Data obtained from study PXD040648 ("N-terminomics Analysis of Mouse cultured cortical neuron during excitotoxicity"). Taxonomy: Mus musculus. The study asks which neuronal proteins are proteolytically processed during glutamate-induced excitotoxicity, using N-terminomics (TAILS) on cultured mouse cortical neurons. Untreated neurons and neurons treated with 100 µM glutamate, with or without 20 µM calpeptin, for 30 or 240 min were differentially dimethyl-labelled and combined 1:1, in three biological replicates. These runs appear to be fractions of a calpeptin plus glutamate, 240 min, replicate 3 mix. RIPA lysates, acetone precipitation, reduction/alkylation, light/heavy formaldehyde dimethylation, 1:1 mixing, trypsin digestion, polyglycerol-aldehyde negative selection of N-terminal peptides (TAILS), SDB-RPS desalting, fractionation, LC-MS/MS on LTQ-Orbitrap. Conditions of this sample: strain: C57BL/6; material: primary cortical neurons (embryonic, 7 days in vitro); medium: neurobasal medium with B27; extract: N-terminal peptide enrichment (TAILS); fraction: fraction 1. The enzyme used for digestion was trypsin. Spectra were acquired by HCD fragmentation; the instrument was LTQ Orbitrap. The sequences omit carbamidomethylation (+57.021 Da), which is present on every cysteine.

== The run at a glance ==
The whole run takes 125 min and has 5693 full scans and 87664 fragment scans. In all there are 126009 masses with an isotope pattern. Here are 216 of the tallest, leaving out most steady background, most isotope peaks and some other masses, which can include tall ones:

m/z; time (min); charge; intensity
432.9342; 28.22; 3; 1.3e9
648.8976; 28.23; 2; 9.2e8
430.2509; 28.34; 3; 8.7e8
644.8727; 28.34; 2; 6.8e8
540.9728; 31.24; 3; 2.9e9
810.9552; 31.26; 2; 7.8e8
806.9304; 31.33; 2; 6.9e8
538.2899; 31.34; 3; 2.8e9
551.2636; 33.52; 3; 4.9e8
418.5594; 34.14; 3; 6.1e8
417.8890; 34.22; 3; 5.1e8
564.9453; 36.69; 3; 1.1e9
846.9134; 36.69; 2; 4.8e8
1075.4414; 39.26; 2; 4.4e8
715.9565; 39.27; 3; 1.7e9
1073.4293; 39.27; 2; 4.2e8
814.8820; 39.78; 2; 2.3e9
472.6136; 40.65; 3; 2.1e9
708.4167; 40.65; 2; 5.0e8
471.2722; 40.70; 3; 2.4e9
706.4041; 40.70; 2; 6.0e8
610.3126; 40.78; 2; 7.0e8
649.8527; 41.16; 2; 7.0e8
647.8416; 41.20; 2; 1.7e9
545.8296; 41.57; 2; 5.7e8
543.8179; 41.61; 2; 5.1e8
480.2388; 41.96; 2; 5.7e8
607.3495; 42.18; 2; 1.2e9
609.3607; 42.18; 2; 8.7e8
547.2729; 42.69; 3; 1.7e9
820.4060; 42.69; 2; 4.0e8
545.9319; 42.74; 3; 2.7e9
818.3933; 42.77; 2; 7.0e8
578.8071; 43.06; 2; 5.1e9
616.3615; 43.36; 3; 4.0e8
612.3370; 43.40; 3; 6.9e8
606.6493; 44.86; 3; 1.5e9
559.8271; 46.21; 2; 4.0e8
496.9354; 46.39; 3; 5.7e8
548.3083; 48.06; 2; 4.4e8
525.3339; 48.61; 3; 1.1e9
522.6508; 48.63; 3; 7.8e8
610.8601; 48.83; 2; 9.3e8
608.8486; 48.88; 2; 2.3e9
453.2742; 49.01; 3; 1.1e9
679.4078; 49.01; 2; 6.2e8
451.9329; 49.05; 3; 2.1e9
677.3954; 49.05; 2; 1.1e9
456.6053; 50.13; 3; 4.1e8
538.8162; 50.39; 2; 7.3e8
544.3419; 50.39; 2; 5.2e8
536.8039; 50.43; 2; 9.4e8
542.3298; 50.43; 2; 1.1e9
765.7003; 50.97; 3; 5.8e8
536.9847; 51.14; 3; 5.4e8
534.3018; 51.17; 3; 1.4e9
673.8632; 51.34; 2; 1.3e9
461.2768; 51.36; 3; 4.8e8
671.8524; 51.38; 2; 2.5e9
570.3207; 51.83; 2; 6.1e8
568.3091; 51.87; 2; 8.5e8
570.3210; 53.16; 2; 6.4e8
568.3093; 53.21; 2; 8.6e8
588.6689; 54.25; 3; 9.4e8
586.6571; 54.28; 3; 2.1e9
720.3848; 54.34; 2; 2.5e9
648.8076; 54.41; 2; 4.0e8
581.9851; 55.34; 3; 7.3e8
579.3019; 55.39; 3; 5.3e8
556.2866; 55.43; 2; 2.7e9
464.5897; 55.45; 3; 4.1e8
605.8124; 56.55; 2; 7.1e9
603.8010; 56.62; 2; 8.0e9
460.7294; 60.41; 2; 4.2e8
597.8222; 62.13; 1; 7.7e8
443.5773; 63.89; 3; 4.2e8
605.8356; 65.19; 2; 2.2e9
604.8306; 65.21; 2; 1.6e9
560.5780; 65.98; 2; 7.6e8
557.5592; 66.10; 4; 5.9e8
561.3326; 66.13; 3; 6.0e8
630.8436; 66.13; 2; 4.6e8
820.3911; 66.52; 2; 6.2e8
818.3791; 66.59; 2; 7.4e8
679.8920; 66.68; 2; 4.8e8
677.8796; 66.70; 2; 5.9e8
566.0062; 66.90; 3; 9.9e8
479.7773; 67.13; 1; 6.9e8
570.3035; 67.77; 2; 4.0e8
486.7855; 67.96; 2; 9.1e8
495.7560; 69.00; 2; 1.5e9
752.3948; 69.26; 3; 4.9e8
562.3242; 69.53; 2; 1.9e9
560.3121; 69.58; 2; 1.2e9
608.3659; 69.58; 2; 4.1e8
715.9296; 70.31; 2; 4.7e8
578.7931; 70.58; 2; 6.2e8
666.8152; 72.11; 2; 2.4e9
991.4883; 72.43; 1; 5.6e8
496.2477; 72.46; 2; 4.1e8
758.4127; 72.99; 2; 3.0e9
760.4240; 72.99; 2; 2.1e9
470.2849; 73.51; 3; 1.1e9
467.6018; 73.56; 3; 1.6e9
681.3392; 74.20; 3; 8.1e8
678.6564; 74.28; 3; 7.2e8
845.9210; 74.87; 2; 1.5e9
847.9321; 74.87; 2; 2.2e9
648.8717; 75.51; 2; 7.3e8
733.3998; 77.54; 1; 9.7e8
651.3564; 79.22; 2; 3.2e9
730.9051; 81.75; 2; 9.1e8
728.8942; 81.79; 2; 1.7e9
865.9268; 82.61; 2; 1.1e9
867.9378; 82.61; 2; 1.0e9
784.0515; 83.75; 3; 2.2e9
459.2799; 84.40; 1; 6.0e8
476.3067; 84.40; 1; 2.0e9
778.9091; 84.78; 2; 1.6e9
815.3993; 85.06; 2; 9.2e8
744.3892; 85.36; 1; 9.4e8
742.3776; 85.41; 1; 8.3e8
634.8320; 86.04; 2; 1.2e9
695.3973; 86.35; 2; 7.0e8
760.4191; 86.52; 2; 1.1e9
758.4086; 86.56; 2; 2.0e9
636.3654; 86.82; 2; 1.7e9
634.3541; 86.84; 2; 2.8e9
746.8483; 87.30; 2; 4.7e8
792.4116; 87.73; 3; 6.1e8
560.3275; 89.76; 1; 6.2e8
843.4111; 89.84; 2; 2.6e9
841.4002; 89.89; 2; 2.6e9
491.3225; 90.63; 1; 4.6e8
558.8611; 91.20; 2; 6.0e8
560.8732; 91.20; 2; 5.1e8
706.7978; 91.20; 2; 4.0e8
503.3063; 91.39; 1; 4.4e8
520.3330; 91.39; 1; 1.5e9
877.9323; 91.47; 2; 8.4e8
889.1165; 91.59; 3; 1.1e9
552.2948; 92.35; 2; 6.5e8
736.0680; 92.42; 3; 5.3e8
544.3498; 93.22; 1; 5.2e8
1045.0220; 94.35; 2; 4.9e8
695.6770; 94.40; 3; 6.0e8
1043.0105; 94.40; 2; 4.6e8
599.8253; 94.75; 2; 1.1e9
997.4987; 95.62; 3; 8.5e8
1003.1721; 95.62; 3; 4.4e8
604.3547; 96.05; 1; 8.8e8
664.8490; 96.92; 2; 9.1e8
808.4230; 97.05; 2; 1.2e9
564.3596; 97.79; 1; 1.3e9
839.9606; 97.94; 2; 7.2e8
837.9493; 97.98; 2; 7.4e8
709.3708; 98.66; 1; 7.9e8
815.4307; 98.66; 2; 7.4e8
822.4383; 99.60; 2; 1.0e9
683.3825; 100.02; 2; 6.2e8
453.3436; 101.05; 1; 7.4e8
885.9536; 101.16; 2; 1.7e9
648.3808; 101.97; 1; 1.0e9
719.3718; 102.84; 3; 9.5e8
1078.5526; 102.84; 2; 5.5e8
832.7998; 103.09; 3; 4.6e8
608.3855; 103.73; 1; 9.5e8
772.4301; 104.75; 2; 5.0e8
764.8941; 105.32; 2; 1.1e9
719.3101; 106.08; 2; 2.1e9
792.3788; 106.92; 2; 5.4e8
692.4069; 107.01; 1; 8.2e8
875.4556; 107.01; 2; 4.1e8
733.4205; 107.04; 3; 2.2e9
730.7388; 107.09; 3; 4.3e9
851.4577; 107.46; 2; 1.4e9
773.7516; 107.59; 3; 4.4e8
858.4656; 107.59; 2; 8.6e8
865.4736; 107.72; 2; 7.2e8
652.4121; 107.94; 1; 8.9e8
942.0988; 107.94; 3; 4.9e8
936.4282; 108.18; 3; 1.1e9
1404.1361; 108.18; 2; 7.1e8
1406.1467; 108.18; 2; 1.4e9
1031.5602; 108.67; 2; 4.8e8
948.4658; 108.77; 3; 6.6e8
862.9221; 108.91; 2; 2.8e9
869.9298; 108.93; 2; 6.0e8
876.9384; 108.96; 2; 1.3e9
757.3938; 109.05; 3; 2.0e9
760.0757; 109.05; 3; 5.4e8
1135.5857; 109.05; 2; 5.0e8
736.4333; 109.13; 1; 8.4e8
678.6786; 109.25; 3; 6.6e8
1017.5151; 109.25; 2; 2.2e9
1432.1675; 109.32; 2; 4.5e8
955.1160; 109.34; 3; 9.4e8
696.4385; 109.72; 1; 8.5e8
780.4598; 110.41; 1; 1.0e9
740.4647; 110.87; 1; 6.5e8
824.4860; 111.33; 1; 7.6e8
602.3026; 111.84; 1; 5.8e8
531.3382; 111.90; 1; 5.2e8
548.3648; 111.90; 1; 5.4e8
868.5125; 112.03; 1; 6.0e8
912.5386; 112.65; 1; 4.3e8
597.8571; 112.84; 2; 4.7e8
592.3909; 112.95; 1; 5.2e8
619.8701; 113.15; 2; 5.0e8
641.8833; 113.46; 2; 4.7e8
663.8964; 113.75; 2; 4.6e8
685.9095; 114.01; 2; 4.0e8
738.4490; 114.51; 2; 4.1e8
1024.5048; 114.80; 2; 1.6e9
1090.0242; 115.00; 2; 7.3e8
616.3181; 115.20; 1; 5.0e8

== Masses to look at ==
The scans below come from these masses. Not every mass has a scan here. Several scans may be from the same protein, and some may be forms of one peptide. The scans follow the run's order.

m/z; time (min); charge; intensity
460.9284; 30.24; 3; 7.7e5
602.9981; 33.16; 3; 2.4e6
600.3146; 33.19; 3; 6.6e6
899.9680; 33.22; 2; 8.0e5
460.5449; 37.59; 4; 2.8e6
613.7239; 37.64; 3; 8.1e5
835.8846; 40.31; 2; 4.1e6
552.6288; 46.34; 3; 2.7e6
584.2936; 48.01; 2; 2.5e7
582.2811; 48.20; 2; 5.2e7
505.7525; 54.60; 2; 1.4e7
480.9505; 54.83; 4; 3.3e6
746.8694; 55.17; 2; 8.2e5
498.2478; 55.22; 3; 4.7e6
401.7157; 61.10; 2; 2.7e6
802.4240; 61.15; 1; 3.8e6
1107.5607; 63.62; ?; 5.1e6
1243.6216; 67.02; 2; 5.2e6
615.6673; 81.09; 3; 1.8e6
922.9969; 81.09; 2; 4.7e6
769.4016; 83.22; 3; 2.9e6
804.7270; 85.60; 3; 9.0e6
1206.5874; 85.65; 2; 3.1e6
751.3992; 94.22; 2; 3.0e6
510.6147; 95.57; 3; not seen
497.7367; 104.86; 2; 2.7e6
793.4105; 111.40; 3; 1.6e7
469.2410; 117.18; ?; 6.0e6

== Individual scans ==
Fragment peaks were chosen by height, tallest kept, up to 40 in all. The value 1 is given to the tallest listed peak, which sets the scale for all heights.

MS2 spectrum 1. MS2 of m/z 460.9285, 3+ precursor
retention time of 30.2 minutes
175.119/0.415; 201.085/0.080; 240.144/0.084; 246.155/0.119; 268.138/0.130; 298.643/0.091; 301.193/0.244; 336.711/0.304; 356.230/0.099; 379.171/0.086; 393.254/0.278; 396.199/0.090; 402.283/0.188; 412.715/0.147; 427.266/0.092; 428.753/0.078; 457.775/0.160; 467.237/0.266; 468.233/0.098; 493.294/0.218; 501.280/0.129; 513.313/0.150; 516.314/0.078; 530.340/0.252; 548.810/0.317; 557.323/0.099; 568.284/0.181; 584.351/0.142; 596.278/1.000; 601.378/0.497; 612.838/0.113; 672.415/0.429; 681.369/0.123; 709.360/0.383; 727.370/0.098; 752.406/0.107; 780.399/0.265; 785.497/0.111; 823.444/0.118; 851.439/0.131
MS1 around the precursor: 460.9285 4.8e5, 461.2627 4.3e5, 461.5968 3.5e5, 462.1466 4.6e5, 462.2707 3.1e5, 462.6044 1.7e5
Assigned peaks: y1 +R (175.119), y3 +KV (402.283), y4 +N (516.314), y5 +R (672.415), y5(2+) (336.711), y6 +I (785.497), y6(2+) (393.254), b6 (596.278), b7 +I (709.360)
Matches: {"[-17.0265]-QVAAQDIRNKVR": "weak"}
Source protein: Enhancer of filamentation 1 (Nedd9, O35177), if the peptide is right

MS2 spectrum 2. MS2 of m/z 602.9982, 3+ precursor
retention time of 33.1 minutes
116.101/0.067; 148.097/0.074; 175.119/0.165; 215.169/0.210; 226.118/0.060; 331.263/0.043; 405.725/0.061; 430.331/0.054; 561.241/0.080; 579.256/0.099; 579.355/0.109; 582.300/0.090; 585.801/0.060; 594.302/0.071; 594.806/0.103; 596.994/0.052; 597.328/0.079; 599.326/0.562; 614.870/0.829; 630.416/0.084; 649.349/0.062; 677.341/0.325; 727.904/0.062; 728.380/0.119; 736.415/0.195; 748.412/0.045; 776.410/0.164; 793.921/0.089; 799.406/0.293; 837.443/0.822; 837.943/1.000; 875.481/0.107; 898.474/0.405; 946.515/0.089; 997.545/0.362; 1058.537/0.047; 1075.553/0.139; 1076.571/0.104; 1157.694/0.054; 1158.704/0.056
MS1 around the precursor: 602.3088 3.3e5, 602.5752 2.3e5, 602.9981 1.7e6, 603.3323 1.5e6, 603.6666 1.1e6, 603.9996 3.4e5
Assigned peaks: y1 +R (175.119), y5 (599.326), y7 +AE (799.406), y8 +V (898.474), y9 +V (997.545), y10 +K[+32.0564] (1157.694), y10(2+) (579.355), y11(2+) +A (614.870), y13(2+) +QD (736.415), y14(2+) +D (793.921), y15(2+) +S (837.443), b5 (579.256), b7(2+) +AK[+32.0564] (405.725), y5-NH3 (582.300), y13-NH3(2+) (727.904), b5-H2O (561.241), parent-H2O(3+) (596.994), parent-NH3(3+) (597.328), int(PQ) (226.118), int(AK[+32.0564]V) (331.263), int(AK[+32.0564]VV) (430.331), y15(2+) 13C (837.943), y10 13C (1158.704)
Matches: {"[+32.0564]-TSDQDAK[+32.0564]VVAEPQAQR": "strong"}
Source protein: La-related protein 4B (Larp4b, Q6A0A2)

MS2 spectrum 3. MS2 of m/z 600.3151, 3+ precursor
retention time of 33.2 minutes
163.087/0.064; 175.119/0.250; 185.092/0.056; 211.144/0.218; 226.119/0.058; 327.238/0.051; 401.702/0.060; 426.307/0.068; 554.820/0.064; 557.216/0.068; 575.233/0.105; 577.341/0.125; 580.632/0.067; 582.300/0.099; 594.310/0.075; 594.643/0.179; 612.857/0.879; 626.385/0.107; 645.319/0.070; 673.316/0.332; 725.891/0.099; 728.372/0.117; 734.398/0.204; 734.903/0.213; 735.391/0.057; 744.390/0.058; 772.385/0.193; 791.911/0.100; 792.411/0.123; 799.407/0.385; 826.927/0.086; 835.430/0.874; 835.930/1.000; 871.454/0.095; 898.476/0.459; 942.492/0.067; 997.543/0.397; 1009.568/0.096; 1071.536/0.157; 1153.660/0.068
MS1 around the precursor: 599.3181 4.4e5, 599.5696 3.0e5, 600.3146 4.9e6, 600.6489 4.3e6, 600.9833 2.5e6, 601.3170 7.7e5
Against scan 2, the neutral mass is about 8.05 Da lighter. Shared peaks include that scan's y1, y7, y8 and y9. Shifted by that mass, divided by the ion's charge: that scan's b7(2+) to 401.702.
Assigned peaks: y1 +R (175.119), y6 (728.372), y7 +A (799.407), y8 +V (898.476), y9 +V (997.543), y10 +K[+28.0313] (1153.660), y10(2+) (577.341), y11(2+) +A (612.857), y13(2+) +QD (734.398), y14(2+) +D (791.911), y15(2+) +S (835.430), b5 (575.233), b7(2+) +AK[+28.0313] (401.702), y5-NH3 (582.300), y13-NH3(2+) (725.891), b5-H2O (557.216), parent-H2O(3+) (594.310), parent-NH3(3+) (594.643), int(PQ) (226.119), int(AK[+28.0313]V) (327.238), int(AK[+28.0313]VV) (426.307), y13(2+) 13C (734.903), y14(2+) 13C (792.411), y15(2+) 13C (835.930)
Matches: {"[+28.0313]-TSDQDAK[+28.0313]VVAEPQAQR": "strong"}
Source protein: La-related protein 4B (Larp4b, Q6A0A2)

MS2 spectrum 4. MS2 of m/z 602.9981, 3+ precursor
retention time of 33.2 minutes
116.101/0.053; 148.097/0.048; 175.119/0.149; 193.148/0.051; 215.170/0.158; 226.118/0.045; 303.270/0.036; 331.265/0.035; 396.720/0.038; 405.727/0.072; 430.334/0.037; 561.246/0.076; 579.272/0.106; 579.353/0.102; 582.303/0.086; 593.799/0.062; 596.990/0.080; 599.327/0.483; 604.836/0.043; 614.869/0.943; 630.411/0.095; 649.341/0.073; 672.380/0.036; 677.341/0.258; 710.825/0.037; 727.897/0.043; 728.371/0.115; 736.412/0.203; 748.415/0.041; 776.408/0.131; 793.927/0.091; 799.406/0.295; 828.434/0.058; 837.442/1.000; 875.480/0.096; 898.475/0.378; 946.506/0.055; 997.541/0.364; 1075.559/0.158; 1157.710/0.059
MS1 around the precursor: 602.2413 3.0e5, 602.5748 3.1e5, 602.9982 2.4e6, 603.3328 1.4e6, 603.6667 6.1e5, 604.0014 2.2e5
The same precursor as scan 2 and at about the same time. Shared peaks include scan 2's y7, y8, y9, y10(2+), y11(2+), y13(2+), y14(2+) and y15(2+).
Assigned peaks: y1 +R (175.119), y5 (599.327), y6 +E (728.371), y7 +A (799.406), y8 +V (898.475), y9 +V (997.541), y10(2+) +K[+32.0564] (579.353), y11(2+) +A (614.869), y12(2+) +D (672.380), y13(2+) +Q (736.412), y14(2+) +D (793.927), y15(2+) +S (837.442), b7(2+) (405.727), b11(2+) (604.836), y5-NH3 (582.303), y13-NH3(2+) (727.897), y15-H2O(2+) (828.434), b5-H2O (561.246), b7-H2O(2+) (396.720), a2 (193.148), parent-H2O(3+) (596.990), int(PQ) (226.118), int(AK[+32.0564]V) (331.265), int(AK[+32.0564]VV) (430.334)
Matches: {"[+32.0564]-TSDQDAK[+32.0564]VVAEPQAQR": "strong"}
Source protein: La-related protein 4B (Larp4b, Q6A0A2)

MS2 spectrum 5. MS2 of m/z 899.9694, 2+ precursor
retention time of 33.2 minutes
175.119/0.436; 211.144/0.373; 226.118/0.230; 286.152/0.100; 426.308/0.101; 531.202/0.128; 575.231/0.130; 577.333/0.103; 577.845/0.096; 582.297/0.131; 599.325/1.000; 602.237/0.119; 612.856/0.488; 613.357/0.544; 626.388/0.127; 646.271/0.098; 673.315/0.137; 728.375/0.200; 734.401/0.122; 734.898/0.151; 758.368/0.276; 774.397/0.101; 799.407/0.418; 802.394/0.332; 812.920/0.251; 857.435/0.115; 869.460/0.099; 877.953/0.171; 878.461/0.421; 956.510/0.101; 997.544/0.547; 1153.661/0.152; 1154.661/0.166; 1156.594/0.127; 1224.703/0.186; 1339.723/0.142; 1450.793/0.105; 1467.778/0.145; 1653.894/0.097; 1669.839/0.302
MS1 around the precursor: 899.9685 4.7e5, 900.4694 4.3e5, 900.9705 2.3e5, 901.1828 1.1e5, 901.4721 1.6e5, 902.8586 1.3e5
The same neutral mass as scan 3, in a different charge state and at about the same time. Shared peaks include that scan's y1, y6, y7, y9, y10, y10(2+), y11(2+) and y13(2+).
Assigned peaks: y1 +R (175.119), y5 (599.325), y6 +E (728.375), y7 +A (799.407), y9 +VV (997.544), y10 +K[+28.0313] (1153.661), y10(2+) (577.333), y11 +A (1224.703), y11(2+) (612.856), y12 +D (1339.723), y13 +Q (1467.778), y13(2+) (734.401), y15 +SD (1669.839), b5 (575.231), b6 +A (646.271), b7 +K[+28.0313] (802.394), b15(2+) (812.920), y2-NH3 (286.152), y5-NH3 (582.297), a7 (774.397), int(PQ) (226.118), int(AK[+28.0313]VV) (426.308), y11(2+) 13C (613.357), y13(2+) 13C (734.898), y10 13C (1154.661)
Matches: {"[+28.0313]-TSDQDAK[+28.0313]VVAEPQAQR": "strong"}
Source protein: La-related protein 4B (Larp4b, Q6A0A2)

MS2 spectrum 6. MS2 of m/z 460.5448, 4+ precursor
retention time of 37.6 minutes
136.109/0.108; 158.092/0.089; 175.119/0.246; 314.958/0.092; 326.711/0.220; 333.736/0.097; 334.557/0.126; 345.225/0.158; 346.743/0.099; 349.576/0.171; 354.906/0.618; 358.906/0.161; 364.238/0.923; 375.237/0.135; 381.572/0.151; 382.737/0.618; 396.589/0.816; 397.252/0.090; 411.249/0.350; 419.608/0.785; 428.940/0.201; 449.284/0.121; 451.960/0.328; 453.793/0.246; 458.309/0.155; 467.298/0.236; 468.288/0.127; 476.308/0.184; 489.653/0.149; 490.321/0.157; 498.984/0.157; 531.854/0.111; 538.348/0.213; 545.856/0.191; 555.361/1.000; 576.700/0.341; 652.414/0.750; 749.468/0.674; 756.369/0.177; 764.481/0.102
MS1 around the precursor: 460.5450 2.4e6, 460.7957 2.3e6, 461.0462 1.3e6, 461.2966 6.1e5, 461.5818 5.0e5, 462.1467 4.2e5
Assigned peaks: y1 +R (175.119), y3 +IG (345.225), y4 +I (458.309), y5 +P (555.361), y6 +P (652.414), y6(2+) (326.711), y7 +P (749.468), y7(2+) (375.237), y10(2+) +GIK[+28.0313] (538.348), b7(2+) (382.737), b8(2+) +G (411.249), b10(2+) +IK[+28.0313] (545.856), b10(3+) (364.238), b11(3+) +P (396.589), b12(3+) +P (428.940), b14(3+) +PI (498.984), y1-NH3 (158.092)
Matches: {"[+28.0313]-PPK[+28.0313]K[+28.0313]GGDGIK[+28.0313]PPPIIGR": "strong"}
Source protein: Obg-like ATPase 1 (Ola1, Q9CZ30)

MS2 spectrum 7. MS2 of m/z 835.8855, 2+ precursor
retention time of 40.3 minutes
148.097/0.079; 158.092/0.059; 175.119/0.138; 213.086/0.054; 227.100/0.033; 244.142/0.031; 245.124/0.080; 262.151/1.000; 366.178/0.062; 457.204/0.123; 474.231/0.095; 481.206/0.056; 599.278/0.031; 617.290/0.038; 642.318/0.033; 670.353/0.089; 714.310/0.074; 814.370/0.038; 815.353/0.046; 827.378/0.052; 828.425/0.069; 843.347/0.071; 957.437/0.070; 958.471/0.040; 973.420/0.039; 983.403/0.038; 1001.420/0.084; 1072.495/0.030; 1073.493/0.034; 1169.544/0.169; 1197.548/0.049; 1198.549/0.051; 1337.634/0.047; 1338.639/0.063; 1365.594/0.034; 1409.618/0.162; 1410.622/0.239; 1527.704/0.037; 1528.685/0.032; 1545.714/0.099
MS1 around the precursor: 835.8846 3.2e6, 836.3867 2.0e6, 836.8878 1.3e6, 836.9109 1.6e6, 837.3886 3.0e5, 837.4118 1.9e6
Assigned peaks: y1 +R (175.119), y2 +S (262.151), y4 +PD (474.231), y6 +PV (670.353), y8 +GT (828.425), y10 +DE (1072.495), b5 (599.278), b6 +D (714.310), b7 +E (843.347), b9 +GT (1001.420), b11 +PV (1197.548), b13 +PD (1409.618), y1-NH3 (158.092), y2-H2O (244.142), y2-NH3 (245.124), y4-NH3 (457.204), b9-H2O (983.403), a7 (815.353), a9 (973.420), a11 (1169.544), parent-NH3(2+) (827.378), int(PD) (213.086), y10 13C (1073.493), b11 13C (1198.549), b13 13C (1410.622)
Matches: {"[+42.0106]-SSPERDEGTPVPDSR": "very strong"}
Source protein: Testis-specific Y-encoded-like protein 1 (Tspyl1, O88852)

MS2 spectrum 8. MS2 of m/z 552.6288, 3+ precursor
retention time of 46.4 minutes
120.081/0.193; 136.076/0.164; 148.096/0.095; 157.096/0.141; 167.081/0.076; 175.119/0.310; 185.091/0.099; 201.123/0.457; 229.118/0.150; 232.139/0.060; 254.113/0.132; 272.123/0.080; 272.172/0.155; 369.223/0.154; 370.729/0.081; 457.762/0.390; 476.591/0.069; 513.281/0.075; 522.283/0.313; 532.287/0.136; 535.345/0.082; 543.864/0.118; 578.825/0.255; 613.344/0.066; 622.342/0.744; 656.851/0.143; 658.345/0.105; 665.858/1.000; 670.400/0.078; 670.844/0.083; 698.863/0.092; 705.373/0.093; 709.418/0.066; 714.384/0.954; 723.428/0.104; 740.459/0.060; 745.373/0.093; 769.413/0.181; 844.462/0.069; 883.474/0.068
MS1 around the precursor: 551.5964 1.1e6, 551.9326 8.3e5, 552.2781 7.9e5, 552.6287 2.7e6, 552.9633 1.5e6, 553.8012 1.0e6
Assigned peaks: y1 +R (175.119), y2 +G (232.139), y7 (740.459), y7(2+) (370.729), y9(2+) +SS (457.762), y10(2+) +E (522.283), y11(2+) +L (578.825), y12(2+) +S (622.342), y13(2+) +S (665.858), y14(2+) +P (714.384), y14(3+) (476.591), b2 +VE (229.118), y7-NH3 (723.428), y10-H2O(2+) (513.281), y13-H2O(2+) (656.851), y14-H2O(2+) (705.373), a2 (201.123), int(PS-CO) (157.096), int(PS-H2O) (167.081), int(PS) (185.091), int(PSS-H2O) (254.113), int(PSS) (272.123)
Matches: {"VEPSSLESSPGLGR[+28.0313]GR": "moderate"}
Source protein: La-related protein 4B (Larp4b, Q6A0A2), if the peptide is right

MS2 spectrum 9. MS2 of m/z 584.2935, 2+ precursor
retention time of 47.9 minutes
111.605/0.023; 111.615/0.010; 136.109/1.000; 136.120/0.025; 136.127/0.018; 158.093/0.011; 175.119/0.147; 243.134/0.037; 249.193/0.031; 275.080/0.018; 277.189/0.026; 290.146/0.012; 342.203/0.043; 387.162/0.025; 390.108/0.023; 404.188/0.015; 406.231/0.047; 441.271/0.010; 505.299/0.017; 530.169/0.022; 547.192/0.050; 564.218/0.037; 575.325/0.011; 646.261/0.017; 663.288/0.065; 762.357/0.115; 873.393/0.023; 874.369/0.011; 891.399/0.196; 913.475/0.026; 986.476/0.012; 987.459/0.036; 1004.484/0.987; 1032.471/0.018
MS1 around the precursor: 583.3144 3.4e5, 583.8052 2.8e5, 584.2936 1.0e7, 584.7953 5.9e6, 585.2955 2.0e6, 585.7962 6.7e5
Assigned peaks: y1 +R (175.119), y2 +D (290.146), y3 +N (404.188), y4 +C (564.218), y5 +V (663.288), y6 +V (762.357), y7 +E (891.399), y8 +I (1004.484), b2 +[+32.0564]-MI (277.189), b3 +E (406.231), b4 +V (505.299), y1-NH3 (158.093), y3-NH3 (387.162), y4-NH3 (547.192), y5-NH3 (646.261), y7-H2O (873.393), y7-NH3 (874.369), y8-H2O (986.476), y8-NH3 (987.459), a1 (136.109), a2 (249.193), int(IE) (243.134), int(CN) (275.080), int(IEV) (342.203), int(CND) (390.108), int(IEVV) (441.271)
Matches: {"[+32.0564]-MIEVVCNDR": "strong"}
Source protein: Ubiquitin-like protein 5 (Ubl5, Q9EPV8)

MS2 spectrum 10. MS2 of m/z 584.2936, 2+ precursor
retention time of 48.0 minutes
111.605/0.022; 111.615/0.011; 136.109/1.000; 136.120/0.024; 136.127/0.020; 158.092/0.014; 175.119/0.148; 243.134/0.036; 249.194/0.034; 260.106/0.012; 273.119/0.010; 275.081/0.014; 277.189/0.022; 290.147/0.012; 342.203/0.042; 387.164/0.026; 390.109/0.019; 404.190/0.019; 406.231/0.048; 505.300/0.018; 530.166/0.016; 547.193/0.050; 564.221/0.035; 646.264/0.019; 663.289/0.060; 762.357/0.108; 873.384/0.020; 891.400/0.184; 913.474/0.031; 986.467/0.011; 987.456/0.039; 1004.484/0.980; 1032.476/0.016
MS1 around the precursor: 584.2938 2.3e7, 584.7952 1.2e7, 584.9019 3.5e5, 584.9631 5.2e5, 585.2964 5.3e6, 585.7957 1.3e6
Same precursor as scan 9 and at about the same time. Shared peaks include that scan's y1, y2, y3, y4, y5, y6, y7 and y8.
Assigned peaks: y1 +R (175.119), y2 +D (290.147), y3 +N (404.190), y4 +C (564.221), y5 +V (663.289), y6 +V (762.357), y7 +E (891.400), y8 +I (1004.484), b2 +[+32.0564]-MI (277.189), b3 +E (406.231), b4 +V (505.300), y1-NH3 (158.092), y2-NH3 (273.119), y3-NH3 (387.164), y4-NH3 (547.193), y5-NH3 (646.264), y7-H2O (873.384), y8-H2O (986.467), y8-NH3 (987.456), a1 (136.109), a2 (249.194), int(IE) (243.134), int(VC) (260.106), int(CN) (275.081), int(IEV) (342.203), int(CND) (390.109)
Matches: {"[+32.0564]-MIEVVCNDR": "strong"}
Source protein: Ubiquitin-like protein 5 (Ubl5, Q9EPV8)

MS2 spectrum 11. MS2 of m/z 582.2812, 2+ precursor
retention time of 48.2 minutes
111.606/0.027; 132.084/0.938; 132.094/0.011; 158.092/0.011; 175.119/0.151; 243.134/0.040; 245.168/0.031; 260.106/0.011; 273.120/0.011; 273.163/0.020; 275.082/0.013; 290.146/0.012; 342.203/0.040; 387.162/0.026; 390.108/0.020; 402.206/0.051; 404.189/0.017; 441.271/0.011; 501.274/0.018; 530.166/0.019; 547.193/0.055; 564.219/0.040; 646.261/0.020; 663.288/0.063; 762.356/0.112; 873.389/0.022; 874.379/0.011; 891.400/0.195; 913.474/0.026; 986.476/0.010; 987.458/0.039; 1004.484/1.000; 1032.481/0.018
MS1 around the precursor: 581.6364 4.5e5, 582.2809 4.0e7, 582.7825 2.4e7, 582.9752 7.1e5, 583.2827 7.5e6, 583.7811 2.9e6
Compared with scan 9, the neutral mass is about 4.02 Da lighter. Shared peaks include scan 9's y1, y2, y3, y4, y5, y6, y7 and y8. Moved by the same mass: that scan's b2 to 273.163, b3 to 402.206, b4 to 501.274.
Assigned peaks: y1 +R (175.119), y2 +D (290.146), y3 +N (404.189), y4 +C (564.219), y5 +V (663.288), y6 +V (762.356), y7 +E (891.400), y8 +I (1004.484), b2 +[+28.0313]-MI (273.163), b3 +E (402.206), b4 +V (501.274), y1-NH3 (158.092), y2-NH3 (273.120), y3-NH3 (387.162), y4-NH3 (547.193), y5-NH3 (646.261), y7-H2O (873.389), y7-NH3 (874.379), y8-H2O (986.476), y8-NH3 (987.458), a1 (132.084), a2 (245.168), int(IE) (243.134), int(VC) (260.106), int(CN) (275.082), int(IEV) (342.203), int(CND) (390.108), int(IEVV) (441.271)
Matches: {"[+28.0313]-MIEVVCNDR": "strong"}
Source protein: Ubiquitin-like protein 5 (Ubl5, Q9EPV8)

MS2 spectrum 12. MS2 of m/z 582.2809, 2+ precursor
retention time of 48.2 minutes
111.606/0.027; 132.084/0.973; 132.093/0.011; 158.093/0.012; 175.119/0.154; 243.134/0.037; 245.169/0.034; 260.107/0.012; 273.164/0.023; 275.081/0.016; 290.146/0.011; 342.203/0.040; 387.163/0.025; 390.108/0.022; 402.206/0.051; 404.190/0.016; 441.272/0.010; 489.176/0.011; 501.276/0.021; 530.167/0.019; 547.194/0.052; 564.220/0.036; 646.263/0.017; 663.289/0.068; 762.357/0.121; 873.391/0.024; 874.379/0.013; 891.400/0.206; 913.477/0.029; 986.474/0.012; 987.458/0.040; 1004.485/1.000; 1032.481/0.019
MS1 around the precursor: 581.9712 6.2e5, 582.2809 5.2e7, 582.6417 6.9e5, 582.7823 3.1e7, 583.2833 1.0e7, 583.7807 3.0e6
The same precursor as scan 11 and at about the same time. Recurring here: that scan's y1, y2, y3, y4, y5, y6, y7 and y8.
Assigned peaks: y1 +R (175.119), y2 +D (290.146), y3 +N (404.190), y4 +C (564.220), y5 +V (663.289), y6 +V (762.357), y7 +E (891.400), y8 +I (1004.485), b2 +[+28.0313]-MI (273.164), b3 +E (402.206), b4 +V (501.276), y1-NH3 (158.093), y3-NH3 (387.163), y4-NH3 (547.194), y5-NH3 (646.263), y7-H2O (873.391), y7-NH3 (874.379), y8-H2O (986.474), y8-NH3 (987.458), a1 (132.084), a2 (245.169), int(IE) (243.134), int(VC) (260.107), int(CN) (275.081), int(IEV) (342.203), int(CND) (390.108), int(IEVV) (441.272), int(VCND) (489.176)
Matches: {"[+28.0313]-MIEVVCNDR": "strong"}
Source protein: Ubiquitin-like protein 5 (Ubl5, Q9EPV8)

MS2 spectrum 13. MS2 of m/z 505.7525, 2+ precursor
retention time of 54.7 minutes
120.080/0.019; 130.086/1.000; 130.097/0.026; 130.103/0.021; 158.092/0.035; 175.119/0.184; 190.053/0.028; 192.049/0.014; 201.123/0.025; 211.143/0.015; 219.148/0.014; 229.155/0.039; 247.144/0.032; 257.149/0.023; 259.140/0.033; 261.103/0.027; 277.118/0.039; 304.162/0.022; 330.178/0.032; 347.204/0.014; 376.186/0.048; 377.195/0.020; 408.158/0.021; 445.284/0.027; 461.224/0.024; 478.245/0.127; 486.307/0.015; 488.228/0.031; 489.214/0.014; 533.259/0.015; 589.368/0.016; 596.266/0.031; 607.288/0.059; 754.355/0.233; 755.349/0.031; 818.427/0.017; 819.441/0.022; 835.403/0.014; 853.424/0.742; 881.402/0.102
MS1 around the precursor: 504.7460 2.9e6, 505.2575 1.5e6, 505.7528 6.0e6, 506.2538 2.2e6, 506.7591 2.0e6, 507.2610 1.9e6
Assigned peaks: y1 +R (175.119), y3 +AT (347.204), y4 +M (478.245), y5 +E (607.288), y6 +F (754.355), y7 +V (853.424), b2 +[+28.0313]-EV (257.149), b4 +FE (533.259), y1-NH3 (158.092), y2-NH3 (259.140), y3-NH3 (330.178), a1 (130.086), a2 (229.155), int(VF-CO) (219.148), int(VF) (247.144), int(FE) (277.118), int(VFE) (376.186), int(FEM) (408.158), imm(F) (120.080)
Matches: {"[+28.0313]-EVFEMATR": "strong"}
Source protein: Transforming protein RhoA (Rhoa, Q9QUI0) (or a close relative)

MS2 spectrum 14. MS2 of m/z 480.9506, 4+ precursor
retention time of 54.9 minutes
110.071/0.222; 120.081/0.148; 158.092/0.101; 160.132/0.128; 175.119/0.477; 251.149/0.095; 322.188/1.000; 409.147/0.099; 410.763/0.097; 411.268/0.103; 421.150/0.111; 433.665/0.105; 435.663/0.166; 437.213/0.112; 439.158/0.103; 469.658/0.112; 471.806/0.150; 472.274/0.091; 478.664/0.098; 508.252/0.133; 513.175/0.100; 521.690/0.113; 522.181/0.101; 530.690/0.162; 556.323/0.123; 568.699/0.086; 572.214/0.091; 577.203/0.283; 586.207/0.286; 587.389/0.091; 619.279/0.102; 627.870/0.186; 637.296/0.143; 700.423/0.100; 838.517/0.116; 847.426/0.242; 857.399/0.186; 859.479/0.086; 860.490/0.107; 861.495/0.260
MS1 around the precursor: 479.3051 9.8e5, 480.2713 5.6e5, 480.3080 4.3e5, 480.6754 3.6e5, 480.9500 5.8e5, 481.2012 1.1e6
Assigned peaks: no assignments
Matches: no confident match

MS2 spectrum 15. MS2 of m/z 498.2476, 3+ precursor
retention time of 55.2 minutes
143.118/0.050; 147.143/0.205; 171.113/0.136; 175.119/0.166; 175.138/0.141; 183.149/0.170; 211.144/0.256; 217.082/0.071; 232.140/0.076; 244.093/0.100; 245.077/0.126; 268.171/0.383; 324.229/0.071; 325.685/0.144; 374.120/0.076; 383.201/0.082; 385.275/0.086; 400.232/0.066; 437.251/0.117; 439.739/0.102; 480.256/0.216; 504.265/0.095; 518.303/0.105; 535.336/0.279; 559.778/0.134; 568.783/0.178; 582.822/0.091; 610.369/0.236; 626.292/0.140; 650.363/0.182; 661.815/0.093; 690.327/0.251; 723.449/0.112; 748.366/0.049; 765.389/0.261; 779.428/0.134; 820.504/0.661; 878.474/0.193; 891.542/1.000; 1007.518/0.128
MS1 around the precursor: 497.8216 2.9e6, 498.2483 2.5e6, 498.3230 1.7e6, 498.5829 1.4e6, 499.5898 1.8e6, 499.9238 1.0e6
Assigned peaks: y1 +R (175.119), y2 +G (232.140), y4 +FK[+28.0313] (535.336), y4(2+) (268.171), y5 +D (650.363), y5(2+) (325.685), y6 +D (765.389), y6(2+) (383.201), y7 +I (878.474), y7(2+) (439.739), y8 +E (1007.518), y8(2+) (504.265), y9(2+) +E (568.783), y10(2+) +D (626.292), y11(2+) +A (661.815), y12(2+) +G (690.327), b2 +IG (171.113), y6-NH3 (748.366), y9-H2O(2+) (559.778), a2 (143.118), int(DE-CO) (217.082), int(GAD) (244.093), int(DE) (245.077), int(DEE) (374.120)
Matches: {"IGADEEIDDFK[+28.0313]GR": "strong"}
Source protein: Peptidyl-prolyl cis-trans isomerase-like 4 (Ppil4, Q9CXG3)

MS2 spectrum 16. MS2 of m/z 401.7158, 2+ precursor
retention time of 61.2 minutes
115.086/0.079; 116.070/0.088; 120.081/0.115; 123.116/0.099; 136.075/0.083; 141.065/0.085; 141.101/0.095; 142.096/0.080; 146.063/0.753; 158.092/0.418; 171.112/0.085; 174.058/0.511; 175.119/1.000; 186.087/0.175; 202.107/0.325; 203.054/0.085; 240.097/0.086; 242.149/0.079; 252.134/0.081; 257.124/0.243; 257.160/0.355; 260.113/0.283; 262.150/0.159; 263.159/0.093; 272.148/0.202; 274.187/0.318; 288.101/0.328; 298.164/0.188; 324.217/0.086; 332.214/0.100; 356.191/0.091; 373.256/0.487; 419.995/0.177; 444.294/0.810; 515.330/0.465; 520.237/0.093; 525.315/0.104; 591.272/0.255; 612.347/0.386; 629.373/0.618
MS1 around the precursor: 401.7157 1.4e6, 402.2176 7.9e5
Assigned peaks: y1 +R (175.119), y2 +V (274.187), y3 +V (373.256), y4 +A (444.294), y5 +A (515.330), y6 +N (629.373), b1 +[+42.0106]-M (174.058), b2 +N (288.101), y1-NH3 (158.092), y2-NH3 (257.160), y6-NH3 (612.347), a1 (146.063), int(AV) (171.112), int(NA) (186.087), int(AAV) (242.149), int(NAA) (257.124), int(NAAV) (356.191)
Matches: {"[+42.0106]-MNAAVVR": "very strong"}
Source protein: TRAF3-interacting protein 1 (Traf3ip1, Q149C2)

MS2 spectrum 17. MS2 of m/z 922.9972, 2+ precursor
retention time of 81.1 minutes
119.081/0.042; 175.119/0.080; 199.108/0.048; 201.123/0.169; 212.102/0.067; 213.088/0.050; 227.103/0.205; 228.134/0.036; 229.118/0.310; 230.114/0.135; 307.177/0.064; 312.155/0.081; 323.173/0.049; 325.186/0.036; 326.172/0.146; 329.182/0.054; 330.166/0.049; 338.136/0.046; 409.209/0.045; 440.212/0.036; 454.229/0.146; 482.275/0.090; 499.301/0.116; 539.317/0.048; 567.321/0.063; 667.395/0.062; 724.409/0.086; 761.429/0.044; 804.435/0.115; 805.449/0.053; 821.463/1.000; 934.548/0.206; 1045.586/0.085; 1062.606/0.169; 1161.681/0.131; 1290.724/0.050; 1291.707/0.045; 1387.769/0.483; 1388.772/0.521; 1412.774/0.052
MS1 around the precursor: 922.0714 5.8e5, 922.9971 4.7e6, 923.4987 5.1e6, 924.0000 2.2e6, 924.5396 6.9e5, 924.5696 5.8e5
Assigned peaks: y1 +R (175.119), y4 +PNI (499.301), y6 +PA (667.395), y7 +G (724.409), y8 +P (821.463), y9 +L (934.548), y10 +Q (1062.606), y11 +V (1161.681), y12 +E (1290.724), y13 +P (1387.769), b2 +VE (229.118), b3 +T (330.166), y4-NH3 (482.275), y8-NH3 (804.435), y10-NH3 (1045.586), b3-H2O (312.155), b4-H2O (440.212), a2 (201.123), int(PE-CO) (199.108), int(PN) (212.102), int(PE) (227.103), int(VQ) (228.134), int(TQ) (230.114), int(PGPA) (323.173), int(PNI) (325.186), int(PEV) (326.172), int(QPEV) (454.229), y13 13C (1388.772)
Matches: {"VETQPEVQLPGPAPNIR": "very strong"}
Source protein: Neogenin (Neo1, P97798)

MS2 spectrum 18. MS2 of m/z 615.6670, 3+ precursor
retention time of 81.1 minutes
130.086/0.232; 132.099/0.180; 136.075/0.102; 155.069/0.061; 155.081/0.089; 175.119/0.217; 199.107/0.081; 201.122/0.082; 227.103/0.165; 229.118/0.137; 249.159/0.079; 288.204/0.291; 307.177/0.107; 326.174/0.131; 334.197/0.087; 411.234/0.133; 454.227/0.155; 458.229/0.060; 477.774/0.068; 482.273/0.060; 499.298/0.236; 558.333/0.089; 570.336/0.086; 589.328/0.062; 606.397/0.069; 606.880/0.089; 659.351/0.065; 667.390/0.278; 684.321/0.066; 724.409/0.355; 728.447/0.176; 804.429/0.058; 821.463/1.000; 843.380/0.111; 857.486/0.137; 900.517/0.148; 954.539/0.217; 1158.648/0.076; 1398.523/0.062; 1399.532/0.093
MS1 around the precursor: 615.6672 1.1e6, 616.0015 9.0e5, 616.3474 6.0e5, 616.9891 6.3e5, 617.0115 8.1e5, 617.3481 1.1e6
Same neutral mass as scan 17, in a different charge state and at about the same time. Shared peaks include scan 17's b2, y1, y4, y6, y7 and y8.
Assigned peaks: y1 +R (175.119), y2 +I (288.204), y4 +PN (499.298), y5 +A (570.336), y6 +P (667.390), y6(2+) (334.197), y7 +G (724.409), y8 +P (821.463), y8(2+) (411.234), b2 +VE (229.118), b4 +TQ (458.229), b6 +PE (684.321), y4-NH3 (482.273), y8-NH3 (804.429), a2 (201.122), int(PG) (155.081), int(PE-CO) (199.107), int(PE) (227.103), int(PEV) (326.174), int(QPEV) (454.227)
Matches: {"VETQPEVQLPGPAPNIR": "very strong"}
Source protein: Neogenin (Neo1, P97798)

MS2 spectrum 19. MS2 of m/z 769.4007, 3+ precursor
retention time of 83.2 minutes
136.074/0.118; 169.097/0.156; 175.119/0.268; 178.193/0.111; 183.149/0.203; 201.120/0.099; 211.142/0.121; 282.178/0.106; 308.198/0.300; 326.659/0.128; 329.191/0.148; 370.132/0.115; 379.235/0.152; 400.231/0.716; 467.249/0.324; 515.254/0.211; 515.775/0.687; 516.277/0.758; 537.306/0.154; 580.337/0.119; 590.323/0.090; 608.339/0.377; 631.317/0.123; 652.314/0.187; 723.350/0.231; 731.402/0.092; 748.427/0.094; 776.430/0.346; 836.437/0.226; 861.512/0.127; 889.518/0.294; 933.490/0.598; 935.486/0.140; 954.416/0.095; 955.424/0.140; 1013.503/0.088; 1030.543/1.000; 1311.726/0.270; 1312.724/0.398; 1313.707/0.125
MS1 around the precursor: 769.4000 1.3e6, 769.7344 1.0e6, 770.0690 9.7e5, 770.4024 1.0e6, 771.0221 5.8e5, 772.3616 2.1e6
Assigned peaks: y1 +R (175.119), y3 +PG (329.191), y4 +A (400.231), y5 +D (515.254), y6 +H (652.314), y6(2+) (326.659), y7 +A (723.350), y8 +L (836.437), y9 +P (933.490), y9(2+) (467.249), y10 +P (1030.543), y10(2+) (515.775), y13 +PAL (1311.726), b5-H2O (370.132), int(AP) (169.097), int(PI-CO) (183.149), int(PI) (211.142), int(PPI) (308.198), int(PALP) (379.235), int(PPIGTA) (537.306), int(PPLAHD) (631.317), y10(2+) 13C (516.277), y13 13C (1312.724)
Matches: {"GDGGTPPIGTAAPALPPLAHDAPGR": "strong"}
Source protein: Histone-lysine N-methyltransferase EHMT2 (Ehmt2, Q9Z148)

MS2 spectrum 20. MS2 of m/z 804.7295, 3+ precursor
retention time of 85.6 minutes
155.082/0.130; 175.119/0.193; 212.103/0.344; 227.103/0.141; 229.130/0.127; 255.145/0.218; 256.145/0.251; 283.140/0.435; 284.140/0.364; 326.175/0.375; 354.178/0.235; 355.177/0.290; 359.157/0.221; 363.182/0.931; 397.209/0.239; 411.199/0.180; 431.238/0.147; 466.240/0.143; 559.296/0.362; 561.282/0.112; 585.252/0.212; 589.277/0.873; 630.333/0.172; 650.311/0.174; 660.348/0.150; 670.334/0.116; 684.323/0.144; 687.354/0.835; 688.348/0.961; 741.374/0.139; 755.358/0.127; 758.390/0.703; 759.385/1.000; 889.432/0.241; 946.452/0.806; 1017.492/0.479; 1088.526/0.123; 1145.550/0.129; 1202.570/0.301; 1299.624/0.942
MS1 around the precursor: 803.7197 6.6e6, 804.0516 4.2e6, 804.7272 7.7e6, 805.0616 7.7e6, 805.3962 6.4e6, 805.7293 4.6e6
Assigned peaks: y1 +R (175.119), y5 (431.238), y7 +GA (559.296), y8 +A (630.333), y9 +G (687.354), y10 +A (758.390), y11 +M (889.432), y12 +G (946.452), y13 +A (1017.492), y14 +A (1088.526), y15 +G (1145.550), y16 +G (1202.570), y17 +P (1299.624), y17(2+) (650.311), b4 (363.182), b6 +PE (589.277), b7 +V (688.348), b8 +A (759.385), y2-NH3 (229.130), b7-H2O (670.334), b8-H2O (741.374), a6 (561.282), a7 (660.348), int(PG) (155.082), int(PGG) (212.103), int(PE) (227.103), int(PW-CO) (256.145), int(APGG) (283.140), int(PW) (284.140), int(PGGAA) (354.178), int(APW) (355.177), int(PEVA) (397.209), int(PGGAAG) (411.199)
Matches: {"[+32.0564]-GASDPEVAPWAPGGAAGMAGAGAGAGAR": "strong"}
Source protein: Mitochondrial carrier homolog 1 (Mtch1, Q791T5)

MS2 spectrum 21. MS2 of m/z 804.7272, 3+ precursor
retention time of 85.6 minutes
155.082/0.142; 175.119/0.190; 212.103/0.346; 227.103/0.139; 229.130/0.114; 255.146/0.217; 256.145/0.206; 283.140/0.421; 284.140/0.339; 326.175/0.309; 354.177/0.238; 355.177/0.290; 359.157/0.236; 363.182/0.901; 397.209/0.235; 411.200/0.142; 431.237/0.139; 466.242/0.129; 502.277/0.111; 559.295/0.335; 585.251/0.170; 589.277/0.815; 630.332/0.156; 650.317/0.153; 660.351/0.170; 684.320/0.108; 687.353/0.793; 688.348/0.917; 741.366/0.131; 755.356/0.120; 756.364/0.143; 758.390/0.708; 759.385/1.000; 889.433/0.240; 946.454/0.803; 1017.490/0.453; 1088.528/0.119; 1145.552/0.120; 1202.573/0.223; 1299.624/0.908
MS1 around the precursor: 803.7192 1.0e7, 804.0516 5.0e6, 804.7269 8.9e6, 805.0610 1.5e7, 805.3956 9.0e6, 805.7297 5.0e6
Same precursor as scan 20 and at about the same time. Recurring here: that scan's y11, y12, y13, y14, y15, y16, y17 and y17(2+).
Assigned peaks: y1 +R (175.119), y5 (431.237), y6 +A (502.277), y7 +G (559.295), y8 +A (630.332), y9 +G (687.353), y10 +A (758.390), y11 +M (889.433), y12 +G (946.454), y13 +A (1017.490), y14 +A (1088.528), y15 +G (1145.552), y16 +G (1202.573), y17 +P (1299.624), y17(2+) (650.317), b4 (363.182), b6 +PE (589.277), b7 +V (688.348), b8 +A (759.385), y2-NH3 (229.130), b8-H2O (741.366), a7 (660.351), int(PG) (155.082), int(PGG) (212.103), int(PE) (227.103), int(PW-CO) (256.145), int(APGG) (283.140), int(PW) (284.140), int(PGGAA) (354.177), int(APW) (355.177), int(PEVA) (397.209), int(PGGAAG) (411.200)
Matches: {"[+32.0564]-GASDPEVAPWAPGGAAGMAGAGAGAGAR": "strong"}
Source protein: Mitochondrial carrier homolog 1 (Mtch1, Q791T5)

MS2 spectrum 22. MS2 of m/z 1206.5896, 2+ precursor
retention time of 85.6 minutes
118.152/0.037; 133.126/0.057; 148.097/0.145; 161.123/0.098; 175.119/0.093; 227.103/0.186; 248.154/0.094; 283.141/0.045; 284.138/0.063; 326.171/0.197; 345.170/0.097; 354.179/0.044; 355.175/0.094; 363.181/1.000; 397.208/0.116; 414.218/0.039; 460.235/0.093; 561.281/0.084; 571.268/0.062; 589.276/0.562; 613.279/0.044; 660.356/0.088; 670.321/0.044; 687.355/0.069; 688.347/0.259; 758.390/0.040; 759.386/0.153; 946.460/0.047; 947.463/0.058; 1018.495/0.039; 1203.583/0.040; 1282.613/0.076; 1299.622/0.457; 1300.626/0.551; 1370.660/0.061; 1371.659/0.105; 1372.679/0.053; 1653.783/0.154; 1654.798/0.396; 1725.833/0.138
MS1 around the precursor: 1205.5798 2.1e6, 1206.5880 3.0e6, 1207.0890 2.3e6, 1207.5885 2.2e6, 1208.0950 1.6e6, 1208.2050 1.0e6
Assigned peaks: y1 +R (175.119), y9 (687.355), y10 +A (758.390), y12 +GM (946.460), y17 (1299.622), y18 +A (1370.660), y20 +PW (1653.783), b2 +[+32.0564]-GA (161.123), b3 +S (248.154), b4 +D (363.181), b5 +P (460.235), b6 +E (589.276), b7 +V (688.347), b8 +A (759.386), b18 (1654.798), b19 +A (1725.833), y17-NH3 (1282.613), b4-H2O (345.170), b6-H2O (571.268), a2 (133.126), a6 (561.281), int(PE) (227.103), int(APGG) (283.141), int(PW) (284.138), int(PEV) (326.171), int(PGGAA) (354.179), int(APW) (355.175), int(PEVA) (397.208), y17 13C (1300.626)
Matches: {"[+32.0564]-GASDPEVAPWAPGGAAGMAGAGAGAGAR": "weak"}
Source protein: Mitochondrial carrier homolog 1 (Mtch1, Q791T5), if the peptide is right

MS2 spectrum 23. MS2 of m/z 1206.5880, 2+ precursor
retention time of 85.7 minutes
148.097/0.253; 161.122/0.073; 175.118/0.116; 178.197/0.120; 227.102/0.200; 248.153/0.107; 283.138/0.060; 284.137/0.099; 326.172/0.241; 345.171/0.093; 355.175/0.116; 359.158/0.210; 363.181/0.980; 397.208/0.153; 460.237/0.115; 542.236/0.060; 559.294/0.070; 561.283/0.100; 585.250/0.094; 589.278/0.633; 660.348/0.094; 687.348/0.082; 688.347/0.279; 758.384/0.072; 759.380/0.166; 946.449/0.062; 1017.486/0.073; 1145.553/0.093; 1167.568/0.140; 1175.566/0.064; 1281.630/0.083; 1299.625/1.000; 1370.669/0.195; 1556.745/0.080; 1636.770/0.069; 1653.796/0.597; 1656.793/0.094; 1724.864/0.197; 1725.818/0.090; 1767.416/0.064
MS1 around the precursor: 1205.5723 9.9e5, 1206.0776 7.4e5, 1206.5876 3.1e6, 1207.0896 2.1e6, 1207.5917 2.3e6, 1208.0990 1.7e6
Same neutral mass as scan 21, at another charge and at about the same time. Recurring here: scan 21's y1, y7, y9, y10, y12, y13, y15 and y17.
Assigned peaks: y1 +R (175.118), y7 (559.294), y9 +GA (687.348), y10 +A (758.384), y12 +GM (946.449), y13 +A (1017.486), y15 +GA (1145.553), y17 +PG (1299.625), y18 +A (1370.669), y19 +W (1556.745), y20 +P (1653.796), b2 +[+32.0564]-GA (161.122), b3 +S (248.153), b4 +D (363.181), b5 +P (460.237), b6 +E (589.278), b7 +V (688.347), b8 +A (759.380), b19 (1725.818), b4-H2O (345.171), b18-H2O (1636.770), a6 (561.283), a7 (660.348), int(PE) (227.102), int(APGG) (283.138), int(PW) (284.137), int(PEV) (326.172), int(APW) (355.175), int(PEVA) (397.208)
Matches: {"[+32.0564]-GASDPEVAPWAPGGAAGMAGAGAGAGAR": "strong"}
Source protein: Mitochondrial carrier homolog 1 (Mtch1, Q791T5)

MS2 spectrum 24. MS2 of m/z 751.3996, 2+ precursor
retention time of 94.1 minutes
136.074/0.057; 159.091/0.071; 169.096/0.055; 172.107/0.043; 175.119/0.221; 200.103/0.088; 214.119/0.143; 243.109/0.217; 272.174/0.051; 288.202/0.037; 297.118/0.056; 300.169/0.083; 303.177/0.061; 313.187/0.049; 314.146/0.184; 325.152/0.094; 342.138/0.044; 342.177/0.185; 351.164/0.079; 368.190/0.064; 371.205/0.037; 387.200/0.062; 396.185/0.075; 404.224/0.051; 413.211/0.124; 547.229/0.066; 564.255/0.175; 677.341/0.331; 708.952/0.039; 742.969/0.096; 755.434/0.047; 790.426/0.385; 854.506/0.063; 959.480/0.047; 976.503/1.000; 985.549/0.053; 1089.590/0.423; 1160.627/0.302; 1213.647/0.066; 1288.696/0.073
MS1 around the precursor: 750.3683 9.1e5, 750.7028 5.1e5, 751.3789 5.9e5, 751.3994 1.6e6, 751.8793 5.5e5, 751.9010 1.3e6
Assigned peaks: y1 +R (175.119), y3 +GA (303.177), y4 +T (404.224), y5 +C (564.255), y6 +L (677.341), y7 +L (790.426), y8 +W (976.503), y9 +I (1089.590), y10 +A (1160.627), y11 +Q (1288.696), b2 +VN (214.119), b3 +Q (342.177), b4 +A (413.211), y4-NH3 (387.200), y5-NH3 (547.229), y8-NH3 (959.480), b3-NH3 (325.152), b4-NH3 (396.185), int(QA-CO) (172.107), int(QA) (200.103), int(NQ) (243.109), int(IW-CO) (272.174), int(IW) (300.169), int(QAI) (313.187), int(NQA) (314.146), int(AIW) (371.205), imm(W) (159.091)
Matches: {"VNQAIWLLCTGAR": "very strong"}
Source protein: Small ribosomal subunit protein uS7 (Rps5, P97461)

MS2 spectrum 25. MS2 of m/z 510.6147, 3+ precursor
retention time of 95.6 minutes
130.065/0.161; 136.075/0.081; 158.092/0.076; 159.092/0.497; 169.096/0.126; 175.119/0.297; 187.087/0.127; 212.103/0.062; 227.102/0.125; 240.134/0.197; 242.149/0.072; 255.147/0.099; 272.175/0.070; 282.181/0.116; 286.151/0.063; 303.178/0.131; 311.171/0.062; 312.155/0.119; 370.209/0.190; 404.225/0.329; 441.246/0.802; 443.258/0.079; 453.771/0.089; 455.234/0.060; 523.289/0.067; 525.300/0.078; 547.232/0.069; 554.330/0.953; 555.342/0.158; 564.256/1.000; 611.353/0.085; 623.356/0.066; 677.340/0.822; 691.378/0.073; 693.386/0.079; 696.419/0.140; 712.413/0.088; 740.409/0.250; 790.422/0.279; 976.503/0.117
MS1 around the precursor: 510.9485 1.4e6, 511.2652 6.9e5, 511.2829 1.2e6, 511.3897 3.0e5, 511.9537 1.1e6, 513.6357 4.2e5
Compared with scan 24, the neutral mass is about 28.04 Da heavier. Shared peaks include that scan's y1, y3, y4, y5, y6, y7 and y8. Moved by the same mass: that scan's b2 to 242.149, b3 to 370.209, b4 to 441.246.
Assigned peaks: y1 +R (175.119), y3 +GA (303.178), y4 +T (404.225), y5 +C (564.256), y6 +L (677.340), y7 +L (790.422), y8 +W (976.503), b2 +[+28.0313]-VN (242.149), b3 +Q (370.209), b4 +A (441.246), b5 +I (554.330), b6 +W (740.409), y1-NH3 (158.092), y3-NH3 (286.151), y5-NH3 (547.232), a6 (712.413), imm(W) (159.092)
Matches: {"[+28.0313]-VNQAIWLLCTGAR": "strong"}
Source protein: Small ribosomal subunit protein uS7 (Rps5, P97461)

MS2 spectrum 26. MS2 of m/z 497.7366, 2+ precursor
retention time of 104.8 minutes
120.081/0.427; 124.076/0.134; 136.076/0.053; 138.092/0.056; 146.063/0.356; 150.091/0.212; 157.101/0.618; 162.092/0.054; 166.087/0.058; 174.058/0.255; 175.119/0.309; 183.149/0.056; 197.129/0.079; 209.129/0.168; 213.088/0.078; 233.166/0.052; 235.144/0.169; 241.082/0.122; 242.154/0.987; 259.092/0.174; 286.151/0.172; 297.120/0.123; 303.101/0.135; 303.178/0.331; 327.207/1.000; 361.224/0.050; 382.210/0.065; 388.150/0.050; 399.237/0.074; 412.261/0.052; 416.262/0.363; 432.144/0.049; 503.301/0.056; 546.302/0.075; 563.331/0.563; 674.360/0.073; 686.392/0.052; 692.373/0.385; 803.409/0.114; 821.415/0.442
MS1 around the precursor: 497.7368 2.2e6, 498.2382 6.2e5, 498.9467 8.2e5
Assigned peaks: y1 +R (175.119), y2 +Q (303.178), y3 +L (416.262), y4 +F (563.331), y5 +E (692.373), y6 +E (821.415), b1 +[+42.0106]-M (174.058), b2 +E (303.101), b3 +E (432.144), y2-NH3 (286.151), y3-NH3 (399.237), y4-NH3 (546.302), y5-H2O (674.360), y6-H2O (803.409), a1 (146.063), int(EE-H2O) (241.082), int(EE) (259.092), imm(F) (120.081)
Matches: {"[+42.0106]-MEEFLQR": "very strong"}
Source protein: Protein prune homolog 2 (Prune2, Q52KR3)

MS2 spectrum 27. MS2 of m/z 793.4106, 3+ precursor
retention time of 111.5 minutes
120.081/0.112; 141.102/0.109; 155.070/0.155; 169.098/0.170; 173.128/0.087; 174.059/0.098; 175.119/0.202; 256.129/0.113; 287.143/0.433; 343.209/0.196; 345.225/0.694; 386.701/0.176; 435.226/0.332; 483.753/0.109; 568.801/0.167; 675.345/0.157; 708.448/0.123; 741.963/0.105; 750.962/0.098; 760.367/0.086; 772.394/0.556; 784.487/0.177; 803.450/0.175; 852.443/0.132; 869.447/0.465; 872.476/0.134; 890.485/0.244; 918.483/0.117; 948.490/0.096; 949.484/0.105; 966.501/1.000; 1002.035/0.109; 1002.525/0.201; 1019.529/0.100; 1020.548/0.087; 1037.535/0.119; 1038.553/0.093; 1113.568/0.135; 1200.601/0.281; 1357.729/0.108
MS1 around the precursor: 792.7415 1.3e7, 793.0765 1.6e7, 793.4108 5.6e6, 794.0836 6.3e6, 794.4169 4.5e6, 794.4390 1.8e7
Assigned peaks: y1 +R (175.119), y3 +GL (345.225), y7 (675.345), y8 +P (772.394), y8(2+) (386.701), y9 +P (869.447), y9(2+) (435.226), y10 +P (966.501), y10(2+) (483.753), y11 +F (1113.568), y12 +S (1200.601), b15(2+) (852.443), y10-H2O (948.490), int(PA-CO) (141.102), int(PA) (169.098), int(SPA) (256.129), imm(F) (120.081)
Matches: {"[+28.0313]-M[+15.9949]LSPAMSFLK[+28.0313]SFPPPGSADGLR": "very weak", "[+28.0313]-MLSPAM[+15.9949]SFLK[+28.0313]SFPPPGSADGLR": "very weak"}
Source protein: Methylosome subunit pICln (Clns1a, Q923F1), if the peptide is right

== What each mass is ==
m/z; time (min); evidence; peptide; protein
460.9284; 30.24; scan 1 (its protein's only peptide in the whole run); [-17.0265]-QVAAQDIRNKVR (uncertain); Nedd9, if the peptide is right (rests on one peptide)
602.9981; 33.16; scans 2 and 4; [+32.0564]-TSDQDAK[+32.0564]VVAEPQAQR; Larp4b
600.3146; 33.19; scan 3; [+28.0313]-TSDQDAK[+28.0313]VVAEPQAQR; Larp4b
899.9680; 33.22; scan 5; [+28.0313]-TSDQDAK[+28.0313]VVAEPQAQR; Larp4b
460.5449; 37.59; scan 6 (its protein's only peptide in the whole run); [+28.0313]-PPK[+28.0313]K[+28.0313]GGDGIK[+28.0313]PPPIIGR; Ola1 (rests on one peptide)
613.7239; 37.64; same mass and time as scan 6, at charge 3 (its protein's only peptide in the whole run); [+28.0313]-PPK[+28.0313]K[+28.0313]GGDGIK[+28.0313]PPPIIGR; Ola1 (rests on one peptide)
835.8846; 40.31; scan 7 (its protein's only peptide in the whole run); [+42.0106]-SSPERDEGTPVPDSR; Tspyl1 (rests on one peptide)
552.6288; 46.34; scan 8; VEPSSLESSPGLGR[+28.0313]GR (uncertain); Larp4b, if the peptide is right
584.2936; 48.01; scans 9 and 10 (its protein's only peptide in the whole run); [+32.0564]-MIEVVCNDR; Ubl5 (rests on one peptide)
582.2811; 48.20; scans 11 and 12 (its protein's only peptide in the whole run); [+28.0313]-MIEVVCNDR; Ubl5 (rests on one peptide)
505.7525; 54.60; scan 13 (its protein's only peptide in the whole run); [+28.0313]-EVFEMATR; Rhoa (or a close relative) (rests on one peptide)
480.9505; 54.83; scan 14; not assigned; -
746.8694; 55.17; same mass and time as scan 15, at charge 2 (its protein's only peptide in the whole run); IGADEEIDDFK[+28.0313]GR; Ppil4 (rests on one peptide)
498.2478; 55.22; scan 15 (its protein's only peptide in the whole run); IGADEEIDDFK[+28.0313]GR; Ppil4 (rests on one peptide)
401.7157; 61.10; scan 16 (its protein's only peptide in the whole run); [+42.0106]-MNAAVVR; Traf3ip1 (rests on one peptide)
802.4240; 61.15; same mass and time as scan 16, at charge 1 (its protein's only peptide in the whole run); [+42.0106]-MNAAVVR; Traf3ip1 (rests on one peptide)
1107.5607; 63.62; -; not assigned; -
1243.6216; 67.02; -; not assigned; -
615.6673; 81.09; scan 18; VETQPEVQLPGPAPNIR; Neo1
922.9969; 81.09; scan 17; VETQPEVQLPGPAPNIR; Neo1
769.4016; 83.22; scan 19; GDGGTPPIGTAAPALPPLAHDAPGR; Ehmt2
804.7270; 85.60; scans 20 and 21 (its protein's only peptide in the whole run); [+32.0564]-GASDPEVAPWAPGGAAGMAGAGAGAGAR; Mtch1 (rests on one peptide)
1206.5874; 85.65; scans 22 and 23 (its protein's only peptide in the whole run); [+32.0564]-GASDPEVAPWAPGGAAGMAGAGAGAGAR; Mtch1 (rests on one peptide)
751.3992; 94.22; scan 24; VNQAIWLLCTGAR; Rps5
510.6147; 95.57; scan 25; [+28.0313]-VNQAIWLLCTGAR; Rps5
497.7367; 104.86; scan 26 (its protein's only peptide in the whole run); [+42.0106]-MEEFLQR; Prune2 (rests on one peptide)
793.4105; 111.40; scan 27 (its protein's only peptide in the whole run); [+28.0313]-M[+15.9949]LSPAMSFLK[+28.0313]SFPPPGSADGLR (only a guess); Clns1a, if the peptide is right (rests on one peptide)
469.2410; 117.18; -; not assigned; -